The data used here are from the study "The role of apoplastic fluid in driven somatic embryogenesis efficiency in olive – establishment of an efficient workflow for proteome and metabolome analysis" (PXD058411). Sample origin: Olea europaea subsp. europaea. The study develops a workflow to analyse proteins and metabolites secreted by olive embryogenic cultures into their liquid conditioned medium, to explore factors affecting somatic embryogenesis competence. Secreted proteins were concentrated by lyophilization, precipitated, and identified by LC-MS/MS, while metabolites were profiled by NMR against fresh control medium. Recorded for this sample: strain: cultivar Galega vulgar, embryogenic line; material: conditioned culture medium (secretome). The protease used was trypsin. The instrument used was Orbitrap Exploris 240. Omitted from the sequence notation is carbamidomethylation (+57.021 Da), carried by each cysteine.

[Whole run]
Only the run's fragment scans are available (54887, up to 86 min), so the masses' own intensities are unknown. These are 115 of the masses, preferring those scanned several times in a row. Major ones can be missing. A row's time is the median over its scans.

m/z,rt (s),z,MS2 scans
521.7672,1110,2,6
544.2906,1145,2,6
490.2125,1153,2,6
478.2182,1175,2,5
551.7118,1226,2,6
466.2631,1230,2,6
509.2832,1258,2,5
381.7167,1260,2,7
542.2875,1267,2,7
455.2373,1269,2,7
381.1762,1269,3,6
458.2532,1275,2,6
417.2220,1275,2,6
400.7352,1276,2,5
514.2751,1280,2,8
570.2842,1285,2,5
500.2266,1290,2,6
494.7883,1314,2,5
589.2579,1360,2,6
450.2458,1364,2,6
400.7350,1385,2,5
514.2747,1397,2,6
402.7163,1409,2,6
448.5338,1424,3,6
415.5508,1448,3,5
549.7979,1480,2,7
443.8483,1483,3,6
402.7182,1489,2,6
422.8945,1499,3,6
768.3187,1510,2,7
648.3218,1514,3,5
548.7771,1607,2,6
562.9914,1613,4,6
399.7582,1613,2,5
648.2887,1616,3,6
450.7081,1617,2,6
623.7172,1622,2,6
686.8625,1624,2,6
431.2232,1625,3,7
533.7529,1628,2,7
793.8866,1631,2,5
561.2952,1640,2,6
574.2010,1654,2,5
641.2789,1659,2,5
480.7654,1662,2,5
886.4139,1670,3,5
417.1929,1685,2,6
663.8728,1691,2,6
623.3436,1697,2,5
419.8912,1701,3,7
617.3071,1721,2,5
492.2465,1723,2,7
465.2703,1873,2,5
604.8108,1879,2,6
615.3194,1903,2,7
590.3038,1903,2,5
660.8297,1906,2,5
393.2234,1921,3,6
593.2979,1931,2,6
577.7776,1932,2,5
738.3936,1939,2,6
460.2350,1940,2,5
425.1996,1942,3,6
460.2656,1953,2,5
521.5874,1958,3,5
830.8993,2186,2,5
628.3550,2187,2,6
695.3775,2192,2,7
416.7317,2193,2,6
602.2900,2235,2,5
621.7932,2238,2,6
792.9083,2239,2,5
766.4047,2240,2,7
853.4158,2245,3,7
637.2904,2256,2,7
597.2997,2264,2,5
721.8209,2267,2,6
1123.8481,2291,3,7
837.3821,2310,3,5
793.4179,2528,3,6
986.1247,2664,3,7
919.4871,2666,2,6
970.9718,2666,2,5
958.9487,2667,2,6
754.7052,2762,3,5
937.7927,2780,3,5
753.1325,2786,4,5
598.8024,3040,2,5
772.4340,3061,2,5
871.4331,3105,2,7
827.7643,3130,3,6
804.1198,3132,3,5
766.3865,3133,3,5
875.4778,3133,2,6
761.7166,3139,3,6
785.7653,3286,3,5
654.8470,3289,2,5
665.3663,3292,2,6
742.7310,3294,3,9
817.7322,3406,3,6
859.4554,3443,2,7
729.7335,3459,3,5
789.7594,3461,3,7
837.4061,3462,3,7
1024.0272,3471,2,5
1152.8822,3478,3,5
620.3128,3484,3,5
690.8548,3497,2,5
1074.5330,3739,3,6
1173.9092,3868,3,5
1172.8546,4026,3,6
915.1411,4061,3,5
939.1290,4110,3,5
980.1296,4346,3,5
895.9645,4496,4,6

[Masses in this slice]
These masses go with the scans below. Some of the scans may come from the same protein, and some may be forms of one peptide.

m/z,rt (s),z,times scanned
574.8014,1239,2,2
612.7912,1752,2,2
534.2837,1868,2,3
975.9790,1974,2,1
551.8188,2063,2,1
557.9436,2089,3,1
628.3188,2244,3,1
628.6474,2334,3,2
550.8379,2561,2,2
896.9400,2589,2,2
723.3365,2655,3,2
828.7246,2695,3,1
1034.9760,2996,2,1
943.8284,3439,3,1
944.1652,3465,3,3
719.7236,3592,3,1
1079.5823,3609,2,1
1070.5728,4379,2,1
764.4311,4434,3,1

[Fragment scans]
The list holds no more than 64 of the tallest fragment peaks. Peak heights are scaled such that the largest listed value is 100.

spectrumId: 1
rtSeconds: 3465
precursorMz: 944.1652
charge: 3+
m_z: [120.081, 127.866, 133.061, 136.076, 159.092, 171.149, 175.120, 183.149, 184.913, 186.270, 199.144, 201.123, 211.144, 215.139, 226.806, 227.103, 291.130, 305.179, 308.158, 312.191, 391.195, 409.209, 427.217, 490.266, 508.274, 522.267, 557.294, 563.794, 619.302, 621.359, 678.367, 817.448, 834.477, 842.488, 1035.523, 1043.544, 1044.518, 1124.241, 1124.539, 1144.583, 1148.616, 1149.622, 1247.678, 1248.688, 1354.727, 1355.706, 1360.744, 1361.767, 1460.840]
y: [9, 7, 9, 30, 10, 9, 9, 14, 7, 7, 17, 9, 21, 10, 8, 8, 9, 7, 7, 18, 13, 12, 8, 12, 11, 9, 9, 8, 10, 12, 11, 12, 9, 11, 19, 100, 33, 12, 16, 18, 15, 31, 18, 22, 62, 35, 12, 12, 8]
Sequence: VVLTSSIAAVAYN[+0.9840]GEPLTPEVVVDETR (likely); or VVLTSSIAAVAYNGEPLTPEVVVDETR as its M+1 isotope (unlikely)
Deamidation and a 13C precursor both add about 1 Da.
Source protein: Dihydroflavonol 4-reductase (OLEA9_A025790, A0A8S0U5I4)
Annotated peaks, assuming the first:
1043.544	y9
1354.727	y12
136.076	imm Y
312.191	internal PLT
1144.583	y10
199.144	b2
817.448	y7
842.488	b9
619.302	y5
175.120	y1
522.267	y9^2
171.149	a2
563.794	y10-18^2
427.217	internal TPEV

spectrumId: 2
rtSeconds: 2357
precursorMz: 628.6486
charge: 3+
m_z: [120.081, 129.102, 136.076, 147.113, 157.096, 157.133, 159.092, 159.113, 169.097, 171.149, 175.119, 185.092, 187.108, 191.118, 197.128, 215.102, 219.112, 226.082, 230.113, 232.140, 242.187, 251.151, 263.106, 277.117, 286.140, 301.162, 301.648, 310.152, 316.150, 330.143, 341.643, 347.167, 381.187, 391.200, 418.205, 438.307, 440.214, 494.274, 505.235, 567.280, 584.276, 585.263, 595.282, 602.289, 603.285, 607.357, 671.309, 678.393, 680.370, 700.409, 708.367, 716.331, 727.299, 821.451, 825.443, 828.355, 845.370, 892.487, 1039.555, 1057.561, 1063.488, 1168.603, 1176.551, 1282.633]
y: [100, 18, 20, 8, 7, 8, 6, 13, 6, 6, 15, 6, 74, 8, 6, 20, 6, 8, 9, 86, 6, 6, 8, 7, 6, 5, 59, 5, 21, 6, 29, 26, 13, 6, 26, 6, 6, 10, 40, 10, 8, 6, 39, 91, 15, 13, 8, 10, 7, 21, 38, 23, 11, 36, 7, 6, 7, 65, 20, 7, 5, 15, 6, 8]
Sequence: DVATAHILAFENPSAN[+0.9840]GR (confident)
Source protein: Dihydroflavonol 4-reductase (OLEA9_A025790, A0A8S0U5I4)
Annotated peaks:
120.081	imm F
602.289	y6
232.140	y2
187.108	a2
892.487	b9
301.648	y6^2
505.235	y5
595.282	b6
708.367	b7
821.451	b8
347.167	y3
418.205	y4
716.331	y7
1039.555	b10
215.102	b2
175.119	y1
1168.603	b11
381.187	internal ATAH
584.276	y6-18
191.118	internal AF-28
1282.633	b12
845.370	y8
277.117	internal FE
157.096	internal PS-28
680.370	a7
185.092	internal PS
330.143	y3-17
440.214	b5-18
286.140	b3
251.151	internal HI
219.112	internal AF
828.355	y8-17
585.263	y6-17
310.152	internal TAH
1063.488	y10

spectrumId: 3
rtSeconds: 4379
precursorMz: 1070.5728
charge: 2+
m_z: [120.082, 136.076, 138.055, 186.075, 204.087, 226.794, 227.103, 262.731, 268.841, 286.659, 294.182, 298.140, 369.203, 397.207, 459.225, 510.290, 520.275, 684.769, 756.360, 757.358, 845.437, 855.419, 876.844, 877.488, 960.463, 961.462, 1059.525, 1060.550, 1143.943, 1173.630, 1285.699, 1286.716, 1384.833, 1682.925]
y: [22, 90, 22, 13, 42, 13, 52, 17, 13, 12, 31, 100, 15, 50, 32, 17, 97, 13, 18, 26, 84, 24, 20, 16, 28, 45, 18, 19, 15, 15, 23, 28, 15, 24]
Sequence: [-17.0265]-QLAYPEAVLLVDPVEPEFK (probable)
Source protein: rhamnogalacturonan endolyase (OLEA9_A083578, A0A8S0TRG4)
Annotated peaks:
298.140	internal PEA
520.275	y4
136.076	imm Y
845.437	y7
227.103	internal PE
397.207	internal PEAV
459.225	b4
294.182	y2
960.463	y8
855.419	b8
1285.699	y11
120.082	imm F
1059.525	y9
756.360	b7
510.290	internal PEAVL

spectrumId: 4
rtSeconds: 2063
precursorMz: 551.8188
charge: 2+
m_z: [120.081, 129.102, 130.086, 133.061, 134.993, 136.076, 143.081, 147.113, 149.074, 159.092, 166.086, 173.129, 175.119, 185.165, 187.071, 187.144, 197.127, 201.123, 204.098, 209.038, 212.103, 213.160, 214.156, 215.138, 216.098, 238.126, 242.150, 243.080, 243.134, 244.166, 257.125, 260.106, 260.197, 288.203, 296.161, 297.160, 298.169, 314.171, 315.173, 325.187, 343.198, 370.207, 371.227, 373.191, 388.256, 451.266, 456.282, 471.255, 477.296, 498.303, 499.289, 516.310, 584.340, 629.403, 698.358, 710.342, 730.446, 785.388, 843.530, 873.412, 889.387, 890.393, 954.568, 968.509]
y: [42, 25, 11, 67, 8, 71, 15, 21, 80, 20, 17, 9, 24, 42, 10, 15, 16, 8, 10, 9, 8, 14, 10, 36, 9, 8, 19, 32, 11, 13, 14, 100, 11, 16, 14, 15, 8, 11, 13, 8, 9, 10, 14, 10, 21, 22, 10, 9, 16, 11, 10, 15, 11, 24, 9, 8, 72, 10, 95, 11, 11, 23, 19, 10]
Sequence: MQLTLQQLK (confident)
Source protein: Probable steroid-binding 3 (OLEA9_A045256, A0A8S0S2C4)
Annotated peaks:
260.106	b2
843.530	y7
730.446	y6
243.080	b2-17
129.102	y1-18
629.403	y5
147.113	y1
388.256	y3
954.568	y8-17
477.296	y8-18^2
516.310	y4
371.227	y3-17
498.303	y4-18
130.086	y1-17
260.197	y2
373.191	b3
370.207	internal LQQ
499.289	y4-17
456.282	internal QLTL
471.255	internal TLQQ
343.198	internal QLT
698.358	b6-17
325.187	internal QLT-18

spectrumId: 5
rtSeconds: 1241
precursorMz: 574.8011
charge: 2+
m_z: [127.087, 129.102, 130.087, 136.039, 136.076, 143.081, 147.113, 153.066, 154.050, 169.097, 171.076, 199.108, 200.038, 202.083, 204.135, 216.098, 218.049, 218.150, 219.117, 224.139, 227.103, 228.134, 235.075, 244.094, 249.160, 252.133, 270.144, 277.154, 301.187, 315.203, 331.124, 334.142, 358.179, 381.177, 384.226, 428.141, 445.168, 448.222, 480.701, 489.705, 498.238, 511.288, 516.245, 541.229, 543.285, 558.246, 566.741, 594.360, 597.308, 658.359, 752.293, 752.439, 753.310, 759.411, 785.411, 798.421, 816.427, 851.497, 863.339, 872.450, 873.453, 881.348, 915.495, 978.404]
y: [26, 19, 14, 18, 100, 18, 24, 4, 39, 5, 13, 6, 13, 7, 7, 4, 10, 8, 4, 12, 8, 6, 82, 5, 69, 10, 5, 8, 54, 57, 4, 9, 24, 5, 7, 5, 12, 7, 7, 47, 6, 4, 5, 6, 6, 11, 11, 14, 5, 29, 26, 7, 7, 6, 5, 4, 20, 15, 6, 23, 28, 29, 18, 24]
Sequence: YISNENIPAK (confident)
Source protein: rhamnogalacturonan endolyase (OLEA9_A083578, A0A8S0TRG4)
Annotated peaks:
136.076	imm Y
249.160	a2
315.203	y3
147.113	y1
872.450	y8
129.102	y1-18
130.087	y1-17
445.168	internal SNEN
277.154	b2
218.150	y2
785.411	y7
331.124	internal SNE

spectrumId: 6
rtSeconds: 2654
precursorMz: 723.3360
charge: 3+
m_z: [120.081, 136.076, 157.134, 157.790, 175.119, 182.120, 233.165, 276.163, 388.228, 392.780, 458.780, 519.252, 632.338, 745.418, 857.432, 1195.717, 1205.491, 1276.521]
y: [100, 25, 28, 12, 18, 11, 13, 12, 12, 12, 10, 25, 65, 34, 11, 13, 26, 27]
Sequence: AIYEHTEDMDAFILNETR (probable)
Source protein: rhamnogalacturonan endolyase (OLEA9_A083578, A0A8S0TRG4)
Annotated peaks:
120.081	imm F
632.338	y5
745.418	y6
157.134	a2
1276.521	b11
1205.491	b10
519.252	y4
136.076	imm Y
175.119	y1
276.163	y2

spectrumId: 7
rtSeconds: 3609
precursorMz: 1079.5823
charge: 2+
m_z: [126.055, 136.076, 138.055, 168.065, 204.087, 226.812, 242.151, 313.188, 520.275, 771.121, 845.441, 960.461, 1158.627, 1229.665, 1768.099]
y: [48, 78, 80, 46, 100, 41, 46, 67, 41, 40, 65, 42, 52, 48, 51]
Sequence: QLAYPEAVLLVDPVEPEFK as its M+1 isotope (probable)
Source protein: rhamnogalacturonan endolyase (OLEA9_A083578, A0A8S0TRG4)
Annotated peaks:
136.076	imm Y
313.188	b3
845.441	y7
242.151	b2
960.461	y8
520.275	y4

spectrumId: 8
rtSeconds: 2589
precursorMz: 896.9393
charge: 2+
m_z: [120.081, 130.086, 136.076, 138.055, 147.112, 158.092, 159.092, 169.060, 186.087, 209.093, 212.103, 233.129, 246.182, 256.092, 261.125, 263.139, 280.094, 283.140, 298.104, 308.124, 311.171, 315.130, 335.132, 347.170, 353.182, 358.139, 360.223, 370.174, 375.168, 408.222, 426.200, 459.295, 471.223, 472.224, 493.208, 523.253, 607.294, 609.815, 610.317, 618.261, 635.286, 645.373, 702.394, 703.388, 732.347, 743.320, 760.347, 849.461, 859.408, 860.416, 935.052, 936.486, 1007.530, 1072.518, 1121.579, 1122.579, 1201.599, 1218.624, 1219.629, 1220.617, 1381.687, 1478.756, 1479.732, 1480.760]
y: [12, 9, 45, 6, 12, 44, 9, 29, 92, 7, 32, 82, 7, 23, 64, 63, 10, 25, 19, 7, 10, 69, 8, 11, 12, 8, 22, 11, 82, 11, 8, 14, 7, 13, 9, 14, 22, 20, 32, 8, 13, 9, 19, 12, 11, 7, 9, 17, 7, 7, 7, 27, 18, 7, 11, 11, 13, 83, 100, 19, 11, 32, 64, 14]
Sequence: NAEPYPNASFGWVNVK (confident)
Source protein: Dihydroflavonol 4-reductase (OLEA9_A025790, A0A8S0U5I4)
Annotated peaks:
1219.629	y11+i
186.087	b2
1218.624	y11
233.129	internal PY-28
375.168	internal YPN
315.130	b3
261.125	internal PY
136.076	imm Y
158.092	a2
212.103	internal PN
1478.756	y13
169.060	b2-17
936.486	y8
283.140	internal PNA
360.223	y3
609.815	y11^2
702.394	y6
298.104	b3-17
1007.530	y9
849.461	y7
459.295	y4
1201.599	y11-17
147.112	y1
120.081	imm F
1381.687	y12
1122.579	y10+i
1121.579	y10
370.174	internal PNAS
159.092	imm W
645.373	y5
130.086	y1-17
246.182	y2

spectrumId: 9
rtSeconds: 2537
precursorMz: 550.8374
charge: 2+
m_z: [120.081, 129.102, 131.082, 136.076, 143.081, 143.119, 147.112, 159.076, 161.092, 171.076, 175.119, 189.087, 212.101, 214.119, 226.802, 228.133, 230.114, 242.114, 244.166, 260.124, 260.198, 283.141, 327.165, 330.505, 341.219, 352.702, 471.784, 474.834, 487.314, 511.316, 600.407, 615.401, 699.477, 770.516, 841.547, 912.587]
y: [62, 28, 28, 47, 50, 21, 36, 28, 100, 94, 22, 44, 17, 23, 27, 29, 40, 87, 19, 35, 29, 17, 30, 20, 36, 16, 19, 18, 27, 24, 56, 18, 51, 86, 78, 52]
Sequence: TSAAAVLNLIK (confident)
Source protein: a variant or close relative of Dihydroflavonol 4-reductase (OLEA9_A025790, A0A8S0U5I4)
Annotated peaks:
161.092	a2
171.076	b2-18
242.114	b3-18
770.516	y7
841.547	y8
600.407	y5
912.587	y9
699.477	y6
143.081	internal AA
189.087	b2
230.114	internal SAA
341.219	internal LNL
147.112	y1
260.124	b3
228.133	internal LN
260.198	y2
129.102	y1-18
131.082	internal SA-28
159.076	internal SA
214.119	internal AAA
212.101	internal SAA-18

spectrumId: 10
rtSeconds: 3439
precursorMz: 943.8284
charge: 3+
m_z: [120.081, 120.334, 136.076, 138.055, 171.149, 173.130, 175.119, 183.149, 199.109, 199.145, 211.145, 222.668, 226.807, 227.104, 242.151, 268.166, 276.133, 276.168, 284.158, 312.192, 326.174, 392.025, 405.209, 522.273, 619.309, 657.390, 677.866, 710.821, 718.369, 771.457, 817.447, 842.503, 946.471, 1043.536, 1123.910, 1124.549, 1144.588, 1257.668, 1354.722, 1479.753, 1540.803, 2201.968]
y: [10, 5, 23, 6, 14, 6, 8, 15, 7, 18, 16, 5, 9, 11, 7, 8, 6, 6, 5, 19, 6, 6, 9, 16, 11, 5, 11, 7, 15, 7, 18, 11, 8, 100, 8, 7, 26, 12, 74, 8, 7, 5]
Sequence: VVLTSSIAAVAYNGEPLTPEVVVDETR (probable)
Source protein: Dihydroflavonol 4-reductase (OLEA9_A025790, A0A8S0U5I4)
Annotated peaks:
1043.536	y9
1354.722	y12
1144.588	y10
136.076	imm Y
312.192	internal PLT
817.447	y7
199.145	b2
522.273	y9^2
211.145	internal PL
718.369	y6
183.149	internal PL-28
171.149	a2
1257.668	y11
619.309	y5
677.866	y12^2
842.503	b9
227.104	internal EP
405.209	y3
946.471	y8
175.119	y1
771.457	b8
242.151	internal AAV
199.109	internal TP
1540.803	y14
326.174	internal PEV
276.168	y2

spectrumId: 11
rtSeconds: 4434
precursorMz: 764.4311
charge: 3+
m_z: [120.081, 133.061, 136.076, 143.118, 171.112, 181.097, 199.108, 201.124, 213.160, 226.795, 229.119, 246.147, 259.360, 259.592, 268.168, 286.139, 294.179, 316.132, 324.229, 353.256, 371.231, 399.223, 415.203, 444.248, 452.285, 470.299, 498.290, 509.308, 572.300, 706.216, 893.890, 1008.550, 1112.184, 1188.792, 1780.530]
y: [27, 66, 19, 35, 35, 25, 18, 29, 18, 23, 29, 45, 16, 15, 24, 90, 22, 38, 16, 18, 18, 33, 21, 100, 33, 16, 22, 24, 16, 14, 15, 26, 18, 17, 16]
Sequence: GLDLVTINPAM[+15.9949]VVGPLLQPTLN (likely)
Source protein: Dihydroflavonol 4-reductase (OLEA9_A025790, A0A8S0U5I4), if the peptide is right
Annotated peaks:
444.248	y4
286.139	b3
133.061	y1
246.147	y2
316.132	internal PAM[+15.9949]
171.112	b2
143.118	a2
399.223	b4
452.285	internal PLLQ
229.119	y2-17
201.124	internal VT
181.097	internal PT-18
498.290	b5
415.203	internal PAM[+15.9949]V
199.108	internal PT
371.231	a4
213.160	internal LV
572.300	y5
470.299	a5
324.229	internal PLL

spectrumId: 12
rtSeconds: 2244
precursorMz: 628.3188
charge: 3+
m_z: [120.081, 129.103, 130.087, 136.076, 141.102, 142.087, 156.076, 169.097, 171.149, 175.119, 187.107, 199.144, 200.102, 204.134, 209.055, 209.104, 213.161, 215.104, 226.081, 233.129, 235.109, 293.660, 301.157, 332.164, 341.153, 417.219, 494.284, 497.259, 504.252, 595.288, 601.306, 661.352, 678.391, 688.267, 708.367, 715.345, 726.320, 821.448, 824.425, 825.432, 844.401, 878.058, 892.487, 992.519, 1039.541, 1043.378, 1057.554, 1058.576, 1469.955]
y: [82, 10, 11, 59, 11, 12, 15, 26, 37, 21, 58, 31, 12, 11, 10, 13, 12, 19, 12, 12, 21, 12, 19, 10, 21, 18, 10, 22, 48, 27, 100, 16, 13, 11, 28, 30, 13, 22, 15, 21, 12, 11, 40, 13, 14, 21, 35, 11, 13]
Compared with scan 2, the neutral mass is about 0.99 Da lighter. Recurring here: that scan's b2, b6, b7, b8, b9, b10 and y1. Moved by the same mass, divided by the ion's charge: that scan's y4 to 417.219, y5 to 504.252, y6 to 601.306, y6^2 to 301.157, y7 to 715.345.
Sequence: DVATAHILAFENPSANGR (confident)
Source protein: Dihydroflavonol 4-reductase (OLEA9_A025790, A0A8S0U5I4)
Annotated peaks:
601.306	y6
120.081	imm F
187.107	a2
504.252	y5
892.487	b9
715.345	y7
708.367	b7
595.288	b6
821.448	b8
175.119	y1
301.157	y6^2
215.104	b2
417.219	y4
1039.541	b10
209.104	internal AH
844.401	y8

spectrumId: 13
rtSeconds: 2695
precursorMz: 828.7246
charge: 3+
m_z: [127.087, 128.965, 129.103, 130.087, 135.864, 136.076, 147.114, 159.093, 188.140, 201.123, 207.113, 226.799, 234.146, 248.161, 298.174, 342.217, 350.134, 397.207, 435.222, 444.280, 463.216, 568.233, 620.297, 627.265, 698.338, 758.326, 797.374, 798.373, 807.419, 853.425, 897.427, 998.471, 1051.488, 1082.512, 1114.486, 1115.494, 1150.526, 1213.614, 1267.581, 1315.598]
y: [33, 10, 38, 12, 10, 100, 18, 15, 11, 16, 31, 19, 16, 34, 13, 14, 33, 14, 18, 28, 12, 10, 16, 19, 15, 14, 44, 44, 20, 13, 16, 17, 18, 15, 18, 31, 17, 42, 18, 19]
Sequence: YADLYPDKDLEYTVGIDDYSK as its M+1 isotope (probable)
Source protein: rhamnogalacturonan endolyase (OLEA9_A083578, A0A8S0TRG4)
Annotated peaks:
136.076	imm Y
798.373	y7+i
797.374	y7
129.103	y1-18
350.134	b3
207.113	a2
627.265	y5
435.222	a4
147.114	y1
234.146	y2
698.338	internal PDKDLE
397.207	y3
130.087	y1-17
463.216	b4

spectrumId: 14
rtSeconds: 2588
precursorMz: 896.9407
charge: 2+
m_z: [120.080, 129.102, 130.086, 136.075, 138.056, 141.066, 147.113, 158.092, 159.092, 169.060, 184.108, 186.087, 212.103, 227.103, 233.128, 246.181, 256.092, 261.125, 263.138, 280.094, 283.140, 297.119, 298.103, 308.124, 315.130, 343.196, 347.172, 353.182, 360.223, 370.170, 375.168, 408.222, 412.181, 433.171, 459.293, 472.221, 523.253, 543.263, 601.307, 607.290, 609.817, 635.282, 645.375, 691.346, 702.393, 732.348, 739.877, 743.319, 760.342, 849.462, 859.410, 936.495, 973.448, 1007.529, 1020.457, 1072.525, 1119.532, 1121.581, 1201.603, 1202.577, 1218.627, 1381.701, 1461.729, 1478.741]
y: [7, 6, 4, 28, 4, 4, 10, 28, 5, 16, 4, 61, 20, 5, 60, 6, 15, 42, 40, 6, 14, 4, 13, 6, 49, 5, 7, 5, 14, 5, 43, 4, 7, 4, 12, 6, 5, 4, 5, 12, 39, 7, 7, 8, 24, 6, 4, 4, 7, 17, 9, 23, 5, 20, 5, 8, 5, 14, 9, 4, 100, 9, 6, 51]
The same precursor as scan 8 and at about the same time. The peaks in common include that scan's y7, y8, y9, y10, y11, y11^2, y12 and y13.
Sequence: NAEPYPNASFGWVNVK (confident)
Source protein: Dihydroflavonol 4-reductase (OLEA9_A025790, A0A8S0U5I4)
Annotated peaks:
1218.627	y11
186.087	b2
233.128	internal PY-28
1478.741	y13
315.130	b3
375.168	internal YPN
261.125	internal PY
609.817	y11^2
136.075	imm Y
158.092	a2
702.393	y6
936.495	y8
1007.529	y9
212.103	internal PN
849.462	y7
169.060	b2-17
283.140	internal PNA
360.223	y3
1121.581	y10
298.103	b3-17
459.293	y4
147.113	y1
1381.701	y12
1201.603	y11-17
691.346	y12^2
120.080	imm F
645.375	y5
412.181	b4
472.221	internal PYPN
129.102	y1-18
246.181	y2
1461.729	y13-17
227.103	internal EP
370.170	internal PNAS
159.092	imm W
601.307	y11-17^2
343.196	y3-17
739.877	y13^2
297.119	b3-18
130.086	y1-17
184.108	internal PN-28

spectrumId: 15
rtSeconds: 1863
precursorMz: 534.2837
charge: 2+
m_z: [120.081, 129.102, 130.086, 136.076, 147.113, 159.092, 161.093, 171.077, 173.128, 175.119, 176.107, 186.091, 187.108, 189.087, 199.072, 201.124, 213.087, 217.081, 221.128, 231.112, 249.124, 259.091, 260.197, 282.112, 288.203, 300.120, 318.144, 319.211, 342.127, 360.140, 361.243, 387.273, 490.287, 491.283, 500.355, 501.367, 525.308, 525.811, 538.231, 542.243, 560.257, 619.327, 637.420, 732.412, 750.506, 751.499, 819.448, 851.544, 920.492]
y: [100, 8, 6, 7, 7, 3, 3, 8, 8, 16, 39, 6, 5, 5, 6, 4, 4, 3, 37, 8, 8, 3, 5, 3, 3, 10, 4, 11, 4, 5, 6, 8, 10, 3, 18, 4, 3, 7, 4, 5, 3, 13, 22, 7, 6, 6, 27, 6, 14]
Sequence: FTSLEETLK (confident)
Source protein: Dihydroflavonol 4-reductase (OLEA9_A025790, A0A8S0U5I4)
Annotated peaks:
120.081	imm F
221.128	a2
819.448	y7
920.492	y8
619.327	y5
490.287	y4
249.124	b2
129.102	y1-18
171.077	internal TS-18
173.128	internal SL-28
231.112	b2-18
732.412	y6
147.113	y1
361.243	y3
130.086	y1-17
189.087	internal TS
260.197	y2
360.140	internal EET
201.124	internal SL
318.144	b3-18
342.127	internal EET-18
161.093	internal TS-28
259.091	internal EE

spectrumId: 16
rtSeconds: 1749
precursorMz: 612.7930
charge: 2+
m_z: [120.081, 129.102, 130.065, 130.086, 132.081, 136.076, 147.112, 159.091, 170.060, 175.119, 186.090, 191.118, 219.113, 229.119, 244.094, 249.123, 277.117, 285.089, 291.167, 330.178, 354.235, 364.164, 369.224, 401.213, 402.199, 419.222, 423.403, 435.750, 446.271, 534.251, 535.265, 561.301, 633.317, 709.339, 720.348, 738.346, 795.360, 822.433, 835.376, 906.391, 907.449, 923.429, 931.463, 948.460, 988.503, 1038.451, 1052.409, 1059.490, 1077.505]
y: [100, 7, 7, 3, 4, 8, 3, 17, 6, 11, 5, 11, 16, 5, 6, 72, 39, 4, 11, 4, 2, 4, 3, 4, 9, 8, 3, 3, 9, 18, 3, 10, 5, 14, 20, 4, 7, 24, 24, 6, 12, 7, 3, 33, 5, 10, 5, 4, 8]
Sequence: FELDSVDQSGK (confident)
Source protein: rhamnogalacturonan endolyase (OLEA9_A083578, A0A8S0TRG4)
Annotated peaks:
120.081	imm F
249.123	a2
277.117	b2
948.460	y9
835.376	y8
720.348	y7
534.251	y5
291.167	y3
402.199	y4-17
1077.505	y10
419.222	y4
129.102	y1-18
244.094	internal DQ
229.119	internal LD
633.317	y6
1059.490	y10-18
401.213	y4-18
147.112	y1
130.086	y1-17

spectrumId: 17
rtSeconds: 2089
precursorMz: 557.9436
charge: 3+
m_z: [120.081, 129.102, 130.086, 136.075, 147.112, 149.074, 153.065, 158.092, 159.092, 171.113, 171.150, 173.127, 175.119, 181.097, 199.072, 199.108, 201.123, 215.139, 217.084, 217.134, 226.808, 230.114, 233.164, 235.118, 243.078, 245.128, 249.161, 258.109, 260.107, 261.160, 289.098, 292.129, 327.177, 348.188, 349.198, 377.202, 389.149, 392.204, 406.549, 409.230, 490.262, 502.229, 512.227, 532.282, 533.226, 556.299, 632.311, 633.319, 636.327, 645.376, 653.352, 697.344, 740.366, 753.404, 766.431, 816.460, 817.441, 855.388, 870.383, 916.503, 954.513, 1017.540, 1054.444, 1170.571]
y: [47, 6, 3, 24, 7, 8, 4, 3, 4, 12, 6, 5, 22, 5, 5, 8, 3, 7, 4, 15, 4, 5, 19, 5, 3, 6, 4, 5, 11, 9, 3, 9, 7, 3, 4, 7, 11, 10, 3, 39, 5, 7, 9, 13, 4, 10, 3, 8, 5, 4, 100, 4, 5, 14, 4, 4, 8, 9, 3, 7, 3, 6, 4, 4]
Sequence: MQEISESTIPFPHR (confident)
Source protein: a variant or close relative of Cannabidiolic acid synthase-like (OLEA9_A019390, A0A8S0UTF1)
Annotated peaks:
653.352	y5
120.081	imm F
409.230	y3
175.119	y1
217.134	internal PF-28
389.149	b3
260.107	b2
392.204	y3-17
556.299	y4
327.177	y5^2
215.139	internal TI
502.229	b4
245.128	internal PF
258.109	internal QE
235.118	internal PH
636.327	y5-17
199.072	internal SE-18
173.127	internal IS-28
230.114	internal QE-28
217.084	internal SE
766.431	y6
243.078	b2-17
954.513	y8
201.123	internal IS
158.092	y1-17

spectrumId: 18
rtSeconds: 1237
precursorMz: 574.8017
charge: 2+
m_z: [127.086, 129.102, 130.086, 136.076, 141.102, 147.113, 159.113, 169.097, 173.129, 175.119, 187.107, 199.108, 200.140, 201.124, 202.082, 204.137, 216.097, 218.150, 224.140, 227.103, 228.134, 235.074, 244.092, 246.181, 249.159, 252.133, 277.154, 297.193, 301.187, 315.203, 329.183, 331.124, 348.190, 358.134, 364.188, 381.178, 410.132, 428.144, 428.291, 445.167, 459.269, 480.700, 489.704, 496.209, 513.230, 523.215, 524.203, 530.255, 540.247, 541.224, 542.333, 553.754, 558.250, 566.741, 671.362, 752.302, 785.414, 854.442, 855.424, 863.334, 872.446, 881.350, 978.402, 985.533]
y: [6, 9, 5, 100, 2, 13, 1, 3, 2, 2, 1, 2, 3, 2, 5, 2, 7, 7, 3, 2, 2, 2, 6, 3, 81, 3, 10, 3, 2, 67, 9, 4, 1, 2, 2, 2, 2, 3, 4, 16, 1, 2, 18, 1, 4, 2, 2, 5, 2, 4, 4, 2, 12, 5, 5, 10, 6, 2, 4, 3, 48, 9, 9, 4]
Same precursor as scan 5 and at about the same time. Shared peaks include that scan's b2, y1, y2, y3, y7 and y8.
Sequence: YISNENIPAK (confident)
Source protein: rhamnogalacturonan endolyase (OLEA9_A083578, A0A8S0TRG4)
Annotated peaks:
136.076	imm Y
249.159	a2
315.203	y3
872.446	y8
445.167	internal SNEN
147.113	y1
277.154	b2
129.102	y1-18
216.097	internal NE-28
218.150	y2
785.414	y7
244.092	internal NE
202.082	internal SN
130.086	y1-17
542.333	y5
985.533	y9
331.124	internal SNE
855.424	y8-17
428.291	y4
169.097	internal PA
200.140	y2-18
297.193	y3-18
358.134	internal NEN
228.134	internal NI
141.102	internal PA-28
201.124	y2-17
854.442	y8-18
364.188	b3

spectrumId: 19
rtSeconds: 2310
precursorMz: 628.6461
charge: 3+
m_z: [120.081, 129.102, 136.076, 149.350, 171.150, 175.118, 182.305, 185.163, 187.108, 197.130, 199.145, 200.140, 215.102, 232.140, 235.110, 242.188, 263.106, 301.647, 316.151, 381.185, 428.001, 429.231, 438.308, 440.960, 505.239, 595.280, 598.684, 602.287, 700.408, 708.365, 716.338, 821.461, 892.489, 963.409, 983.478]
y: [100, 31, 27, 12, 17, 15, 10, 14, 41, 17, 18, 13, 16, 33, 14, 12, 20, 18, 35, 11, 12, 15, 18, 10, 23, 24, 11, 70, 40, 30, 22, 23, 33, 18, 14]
Same precursor as scan 2. The peaks in common include scan 2's b8, b9, y1, y2, y5, y6, y6^2 and y7.
Sequence: DVATAHILAFENPSAN[+0.9840]GR (probable)
Source protein: Dihydroflavonol 4-reductase (OLEA9_A025790, A0A8S0U5I4)
Annotated peaks:
120.081	imm F
602.287	y6
187.108	a2
892.489	b9
232.140	y2
708.365	b7
595.280	b6
505.239	y5
821.461	b8
716.338	y7
301.647	y6^2
215.102	b2
175.118	y1
381.185	internal ATAH

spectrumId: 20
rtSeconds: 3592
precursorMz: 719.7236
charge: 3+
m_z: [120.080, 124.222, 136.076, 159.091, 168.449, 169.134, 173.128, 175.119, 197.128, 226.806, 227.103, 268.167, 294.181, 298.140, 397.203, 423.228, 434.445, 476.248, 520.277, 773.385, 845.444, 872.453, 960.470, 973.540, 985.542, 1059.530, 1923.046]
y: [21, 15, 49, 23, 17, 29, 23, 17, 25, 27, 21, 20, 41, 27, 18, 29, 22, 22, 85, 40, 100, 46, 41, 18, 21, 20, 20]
Compared with scan 3, this peptide measures about 17.02 Da heavier. Recurring here: scan 3's y2, y4, y7, y8 and y9. Shifted by that mass: scan 3's b4 to 476.248, b7 to 773.385, b8 to 872.453.
Sequence: QLAYPEAVLLVDPVEPEFK (confident)
Source protein: rhamnogalacturonan endolyase (OLEA9_A083578, A0A8S0TRG4)
Annotated peaks:
845.444	y7
520.277	y4
136.076	imm Y
872.453	b8
960.470	y8
294.181	y2
773.385	b7
169.134	internal PV-28
423.228	y3
298.140	internal PEA
197.128	internal PV
476.248	b4
227.103	internal PE
985.542	b9
120.080	imm F
1059.530	y9

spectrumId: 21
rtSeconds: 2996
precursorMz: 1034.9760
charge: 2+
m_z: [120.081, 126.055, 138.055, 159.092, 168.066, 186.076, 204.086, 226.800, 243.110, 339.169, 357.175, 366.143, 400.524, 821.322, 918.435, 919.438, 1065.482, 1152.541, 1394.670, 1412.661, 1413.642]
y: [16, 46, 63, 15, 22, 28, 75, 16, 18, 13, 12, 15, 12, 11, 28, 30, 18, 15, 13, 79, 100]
Sequence: EVQNWPYSFPASEDFPR (probable)
Source protein: rhamnogalacturonan endolyase (OLEA9_A083578, A0A8S0TRG4)
Annotated peaks:
1412.661	y12
919.438	y8+i
918.435	y8
1065.482	y9
120.081	imm F
159.092	imm W
1152.541	y10
339.169	b3-18
357.175	b3

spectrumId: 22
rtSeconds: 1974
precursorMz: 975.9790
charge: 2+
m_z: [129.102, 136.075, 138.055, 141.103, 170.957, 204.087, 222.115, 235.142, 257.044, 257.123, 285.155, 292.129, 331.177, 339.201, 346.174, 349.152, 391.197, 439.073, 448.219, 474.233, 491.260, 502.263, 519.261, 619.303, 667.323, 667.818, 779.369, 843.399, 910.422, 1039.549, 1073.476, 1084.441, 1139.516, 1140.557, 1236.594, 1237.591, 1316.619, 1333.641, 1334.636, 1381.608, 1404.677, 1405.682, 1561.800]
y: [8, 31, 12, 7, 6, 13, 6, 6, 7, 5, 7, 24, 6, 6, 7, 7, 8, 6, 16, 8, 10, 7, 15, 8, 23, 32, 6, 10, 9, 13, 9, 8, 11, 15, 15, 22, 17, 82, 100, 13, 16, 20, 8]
Sequence: GAYVGVAPPGATGSFQTENK (probable)
Source protein: rhamnogalacturonan endolyase (OLEA9_A083578, A0A8S0TRG4)
Annotated peaks:
1334.636	y13+i
1333.641	y13
136.075	imm Y
292.129	b3
667.323	y13^2
1237.591	y12+i
1405.682	y14+i
1316.619	y13-17
1404.677	y14
448.219	b5
1236.594	y12
910.422	y8
619.303	y5
129.102	y1-18
391.197	b4

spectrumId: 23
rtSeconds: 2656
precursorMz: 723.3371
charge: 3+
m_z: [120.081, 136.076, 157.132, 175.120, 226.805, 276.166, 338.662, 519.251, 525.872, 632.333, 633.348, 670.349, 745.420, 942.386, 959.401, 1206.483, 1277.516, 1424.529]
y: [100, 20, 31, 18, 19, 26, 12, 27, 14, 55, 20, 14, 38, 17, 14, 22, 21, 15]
The same precursor as scan 6 and at about the same time. Shared peaks include scan 6's y1, y2, y4, y5 and y6.
Sequence: AIYEHTEDMDAFILNETR (probable)
Source protein: rhamnogalacturonan endolyase (OLEA9_A083578, A0A8S0TRG4)
Annotated peaks:
120.081	imm F
632.333	y5
745.420	y6
157.132	a2
519.251	y4
276.166	y2
136.076	imm Y
175.120	y1
959.401	b8

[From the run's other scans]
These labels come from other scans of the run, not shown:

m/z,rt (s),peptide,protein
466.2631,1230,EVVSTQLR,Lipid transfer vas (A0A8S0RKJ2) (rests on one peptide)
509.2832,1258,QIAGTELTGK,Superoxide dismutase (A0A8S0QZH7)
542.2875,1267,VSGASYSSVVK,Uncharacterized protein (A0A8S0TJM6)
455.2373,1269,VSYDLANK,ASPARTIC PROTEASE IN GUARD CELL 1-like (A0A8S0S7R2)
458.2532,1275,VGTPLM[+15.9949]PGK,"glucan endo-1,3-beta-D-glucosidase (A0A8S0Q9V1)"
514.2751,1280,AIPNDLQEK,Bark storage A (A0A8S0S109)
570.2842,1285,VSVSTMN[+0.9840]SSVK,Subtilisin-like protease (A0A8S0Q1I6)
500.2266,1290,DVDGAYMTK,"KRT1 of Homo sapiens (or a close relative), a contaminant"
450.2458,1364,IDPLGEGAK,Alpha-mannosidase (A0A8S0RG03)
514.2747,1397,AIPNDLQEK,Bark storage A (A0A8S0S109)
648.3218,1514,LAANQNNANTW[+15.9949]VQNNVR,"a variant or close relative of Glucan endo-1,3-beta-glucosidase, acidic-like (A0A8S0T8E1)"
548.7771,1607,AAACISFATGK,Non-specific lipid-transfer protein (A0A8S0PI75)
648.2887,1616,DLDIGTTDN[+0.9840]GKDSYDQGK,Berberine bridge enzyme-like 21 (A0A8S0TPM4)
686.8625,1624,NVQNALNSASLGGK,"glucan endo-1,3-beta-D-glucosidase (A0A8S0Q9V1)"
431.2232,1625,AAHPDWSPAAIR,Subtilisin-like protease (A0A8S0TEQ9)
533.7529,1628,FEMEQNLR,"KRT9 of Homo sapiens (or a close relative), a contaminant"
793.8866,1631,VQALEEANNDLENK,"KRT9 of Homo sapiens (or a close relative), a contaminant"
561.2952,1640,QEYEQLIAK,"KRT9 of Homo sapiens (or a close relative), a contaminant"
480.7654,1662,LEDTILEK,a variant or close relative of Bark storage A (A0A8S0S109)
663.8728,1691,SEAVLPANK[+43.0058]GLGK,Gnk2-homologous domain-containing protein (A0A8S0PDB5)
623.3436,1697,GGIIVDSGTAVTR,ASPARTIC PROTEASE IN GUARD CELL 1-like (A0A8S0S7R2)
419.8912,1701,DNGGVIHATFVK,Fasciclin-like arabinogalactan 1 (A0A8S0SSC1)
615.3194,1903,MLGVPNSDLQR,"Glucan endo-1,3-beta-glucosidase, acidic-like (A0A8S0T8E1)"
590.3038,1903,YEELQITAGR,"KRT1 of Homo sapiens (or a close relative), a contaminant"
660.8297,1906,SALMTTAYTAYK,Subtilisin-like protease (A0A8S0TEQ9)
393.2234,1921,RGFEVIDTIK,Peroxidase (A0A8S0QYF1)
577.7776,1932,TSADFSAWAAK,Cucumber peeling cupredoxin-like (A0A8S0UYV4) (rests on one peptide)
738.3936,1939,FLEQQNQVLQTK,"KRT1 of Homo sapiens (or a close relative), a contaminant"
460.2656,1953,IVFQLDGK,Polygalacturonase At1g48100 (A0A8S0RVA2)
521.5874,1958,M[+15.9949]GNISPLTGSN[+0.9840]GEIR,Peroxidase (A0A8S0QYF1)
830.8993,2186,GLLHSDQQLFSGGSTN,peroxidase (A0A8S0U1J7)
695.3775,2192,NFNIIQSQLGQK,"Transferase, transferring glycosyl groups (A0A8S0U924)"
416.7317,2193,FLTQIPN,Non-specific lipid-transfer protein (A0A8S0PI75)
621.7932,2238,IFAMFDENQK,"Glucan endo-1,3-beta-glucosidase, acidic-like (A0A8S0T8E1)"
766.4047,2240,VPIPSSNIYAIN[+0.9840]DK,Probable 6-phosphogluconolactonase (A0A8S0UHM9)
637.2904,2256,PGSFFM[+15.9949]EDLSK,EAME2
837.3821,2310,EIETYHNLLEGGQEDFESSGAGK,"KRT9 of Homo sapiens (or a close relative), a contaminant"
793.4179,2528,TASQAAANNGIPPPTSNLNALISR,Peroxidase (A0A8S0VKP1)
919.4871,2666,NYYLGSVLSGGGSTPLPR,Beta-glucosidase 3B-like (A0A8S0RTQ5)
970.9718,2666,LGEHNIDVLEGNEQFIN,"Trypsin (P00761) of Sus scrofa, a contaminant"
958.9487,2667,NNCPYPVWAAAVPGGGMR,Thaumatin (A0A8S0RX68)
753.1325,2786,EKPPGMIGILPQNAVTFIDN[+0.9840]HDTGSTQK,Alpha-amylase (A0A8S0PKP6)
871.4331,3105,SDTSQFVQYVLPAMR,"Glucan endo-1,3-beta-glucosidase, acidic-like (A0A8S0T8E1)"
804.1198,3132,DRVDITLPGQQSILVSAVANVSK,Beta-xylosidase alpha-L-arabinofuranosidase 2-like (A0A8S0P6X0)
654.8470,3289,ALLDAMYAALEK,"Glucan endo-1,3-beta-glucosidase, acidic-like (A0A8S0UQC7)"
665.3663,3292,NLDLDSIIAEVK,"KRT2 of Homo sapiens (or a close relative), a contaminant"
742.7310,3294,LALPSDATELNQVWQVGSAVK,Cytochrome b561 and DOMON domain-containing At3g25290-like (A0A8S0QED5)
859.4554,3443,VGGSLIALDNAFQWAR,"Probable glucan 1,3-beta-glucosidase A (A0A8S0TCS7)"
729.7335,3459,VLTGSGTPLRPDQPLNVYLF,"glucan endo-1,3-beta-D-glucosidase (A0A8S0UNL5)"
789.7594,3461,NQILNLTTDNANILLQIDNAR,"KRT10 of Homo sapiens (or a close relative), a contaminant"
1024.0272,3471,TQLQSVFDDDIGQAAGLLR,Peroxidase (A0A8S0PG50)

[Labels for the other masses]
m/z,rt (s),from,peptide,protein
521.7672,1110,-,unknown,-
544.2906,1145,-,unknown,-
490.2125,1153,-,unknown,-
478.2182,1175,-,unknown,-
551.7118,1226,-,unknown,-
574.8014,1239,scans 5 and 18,YISNENIPAK,rhamnogalacturonan endolyase (A0A8S0TRG4)
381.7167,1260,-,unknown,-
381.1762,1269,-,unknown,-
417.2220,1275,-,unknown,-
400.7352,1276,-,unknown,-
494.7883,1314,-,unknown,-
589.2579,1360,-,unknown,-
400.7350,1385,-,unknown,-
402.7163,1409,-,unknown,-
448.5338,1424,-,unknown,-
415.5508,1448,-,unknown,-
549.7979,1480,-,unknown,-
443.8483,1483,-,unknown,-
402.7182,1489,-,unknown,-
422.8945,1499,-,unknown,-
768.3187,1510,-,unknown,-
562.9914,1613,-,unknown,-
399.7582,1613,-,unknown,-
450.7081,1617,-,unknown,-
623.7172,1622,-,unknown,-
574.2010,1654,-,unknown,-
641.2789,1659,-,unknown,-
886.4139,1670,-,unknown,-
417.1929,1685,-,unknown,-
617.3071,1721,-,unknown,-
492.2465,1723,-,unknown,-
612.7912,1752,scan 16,FELDSVDQSGK,rhamnogalacturonan endolyase (A0A8S0TRG4)
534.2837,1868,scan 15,FTSLEETLK,Dihydroflavonol 4-reductase (A0A8S0U5I4)
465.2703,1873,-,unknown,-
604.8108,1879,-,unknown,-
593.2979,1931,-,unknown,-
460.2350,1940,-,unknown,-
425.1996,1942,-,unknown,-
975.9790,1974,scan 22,GAYVGVAPPGATGSFQTENK,rhamnogalacturonan endolyase (A0A8S0TRG4)
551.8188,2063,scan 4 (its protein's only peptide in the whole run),MQLTLQQLK,Probable steroid-binding 3 (A0A8S0S2C4) (rests on one peptide)
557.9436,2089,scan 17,MQEISESTIPFPHR,a variant or close relative of Cannabidiolic acid synthase-like (A0A8S0UTF1)
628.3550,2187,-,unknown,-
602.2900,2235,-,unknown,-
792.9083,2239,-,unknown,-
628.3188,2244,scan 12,DVATAHILAFENPSANGR,Dihydroflavonol 4-reductase (A0A8S0U5I4)
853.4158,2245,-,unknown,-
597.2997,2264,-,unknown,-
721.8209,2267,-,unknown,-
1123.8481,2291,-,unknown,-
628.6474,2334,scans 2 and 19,DVATAHILAFENPSAN[+0.9840]GR,Dihydroflavonol 4-reductase (A0A8S0U5I4)
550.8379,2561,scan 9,TSAAAVLNLIK,a variant or close relative of Dihydroflavonol 4-reductase (A0A8S0U5I4)
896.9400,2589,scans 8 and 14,NAEPYPNASFGWVNVK,Dihydroflavonol 4-reductase (A0A8S0U5I4)
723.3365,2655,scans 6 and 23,AIYEHTEDMDAFILNETR,rhamnogalacturonan endolyase (A0A8S0TRG4)
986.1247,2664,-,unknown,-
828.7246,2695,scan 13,YADLYPDKDLEYTVGIDDYSK as its M+1 isotope,rhamnogalacturonan endolyase (A0A8S0TRG4)
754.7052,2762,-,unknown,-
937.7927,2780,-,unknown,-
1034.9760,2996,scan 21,EVQNWPYSFPASEDFPR,rhamnogalacturonan endolyase (A0A8S0TRG4)
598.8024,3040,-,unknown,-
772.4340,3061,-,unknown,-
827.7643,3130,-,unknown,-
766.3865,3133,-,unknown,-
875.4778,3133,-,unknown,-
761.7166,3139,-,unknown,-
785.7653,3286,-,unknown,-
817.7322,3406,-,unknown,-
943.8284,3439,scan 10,VVLTSSIAAVAYNGEPLTPEVVVDETR,Dihydroflavonol 4-reductase (A0A8S0U5I4)
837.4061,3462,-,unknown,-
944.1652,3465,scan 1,VVLTSSIAAVAYN[+0.9840]GEPLTPEVVVDETR (uncertain),Dihydroflavonol 4-reductase (A0A8S0U5I4)
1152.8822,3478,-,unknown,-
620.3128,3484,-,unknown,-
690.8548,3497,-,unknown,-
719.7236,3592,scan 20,QLAYPEAVLLVDPVEPEFK,rhamnogalacturonan endolyase (A0A8S0TRG4)
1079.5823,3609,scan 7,QLAYPEAVLLVDPVEPEFK as its M+1 isotope,rhamnogalacturonan endolyase (A0A8S0TRG4)
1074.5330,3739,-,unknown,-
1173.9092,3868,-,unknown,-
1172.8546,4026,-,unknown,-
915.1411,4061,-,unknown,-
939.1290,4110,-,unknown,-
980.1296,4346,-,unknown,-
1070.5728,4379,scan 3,[-17.0265]-QLAYPEAVLLVDPVEPEFK,rhamnogalacturonan endolyase (A0A8S0TRG4)
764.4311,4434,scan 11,GLDLVTINPAM[+15.9949]VVGPLLQPTLN (uncertain),"Dihydroflavonol 4-reductase (A0A8S0U5I4), if the peptide is right"
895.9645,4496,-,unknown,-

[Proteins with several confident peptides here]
- Scans 1, 2, 8, 9, 10, 12, 14, 15 and 19: 5 peptides of Dihydroflavonol 4-reductase (OLEA9_A025790, A0A8S0U5I4) or of its close relatives. Scan 11 may belong here too.
- Scans 3, 5, 6, 7, 13, 16, 18, 20, 21, 22 and 23: 7 peptides of rhamnogalacturonan endolyase (OLEA9_A083578, A0A8S0TRG4). These scans cover residues 135-152, 188-206, 321-337, 354-383, 494-514 and 539-549 of its 649 residues.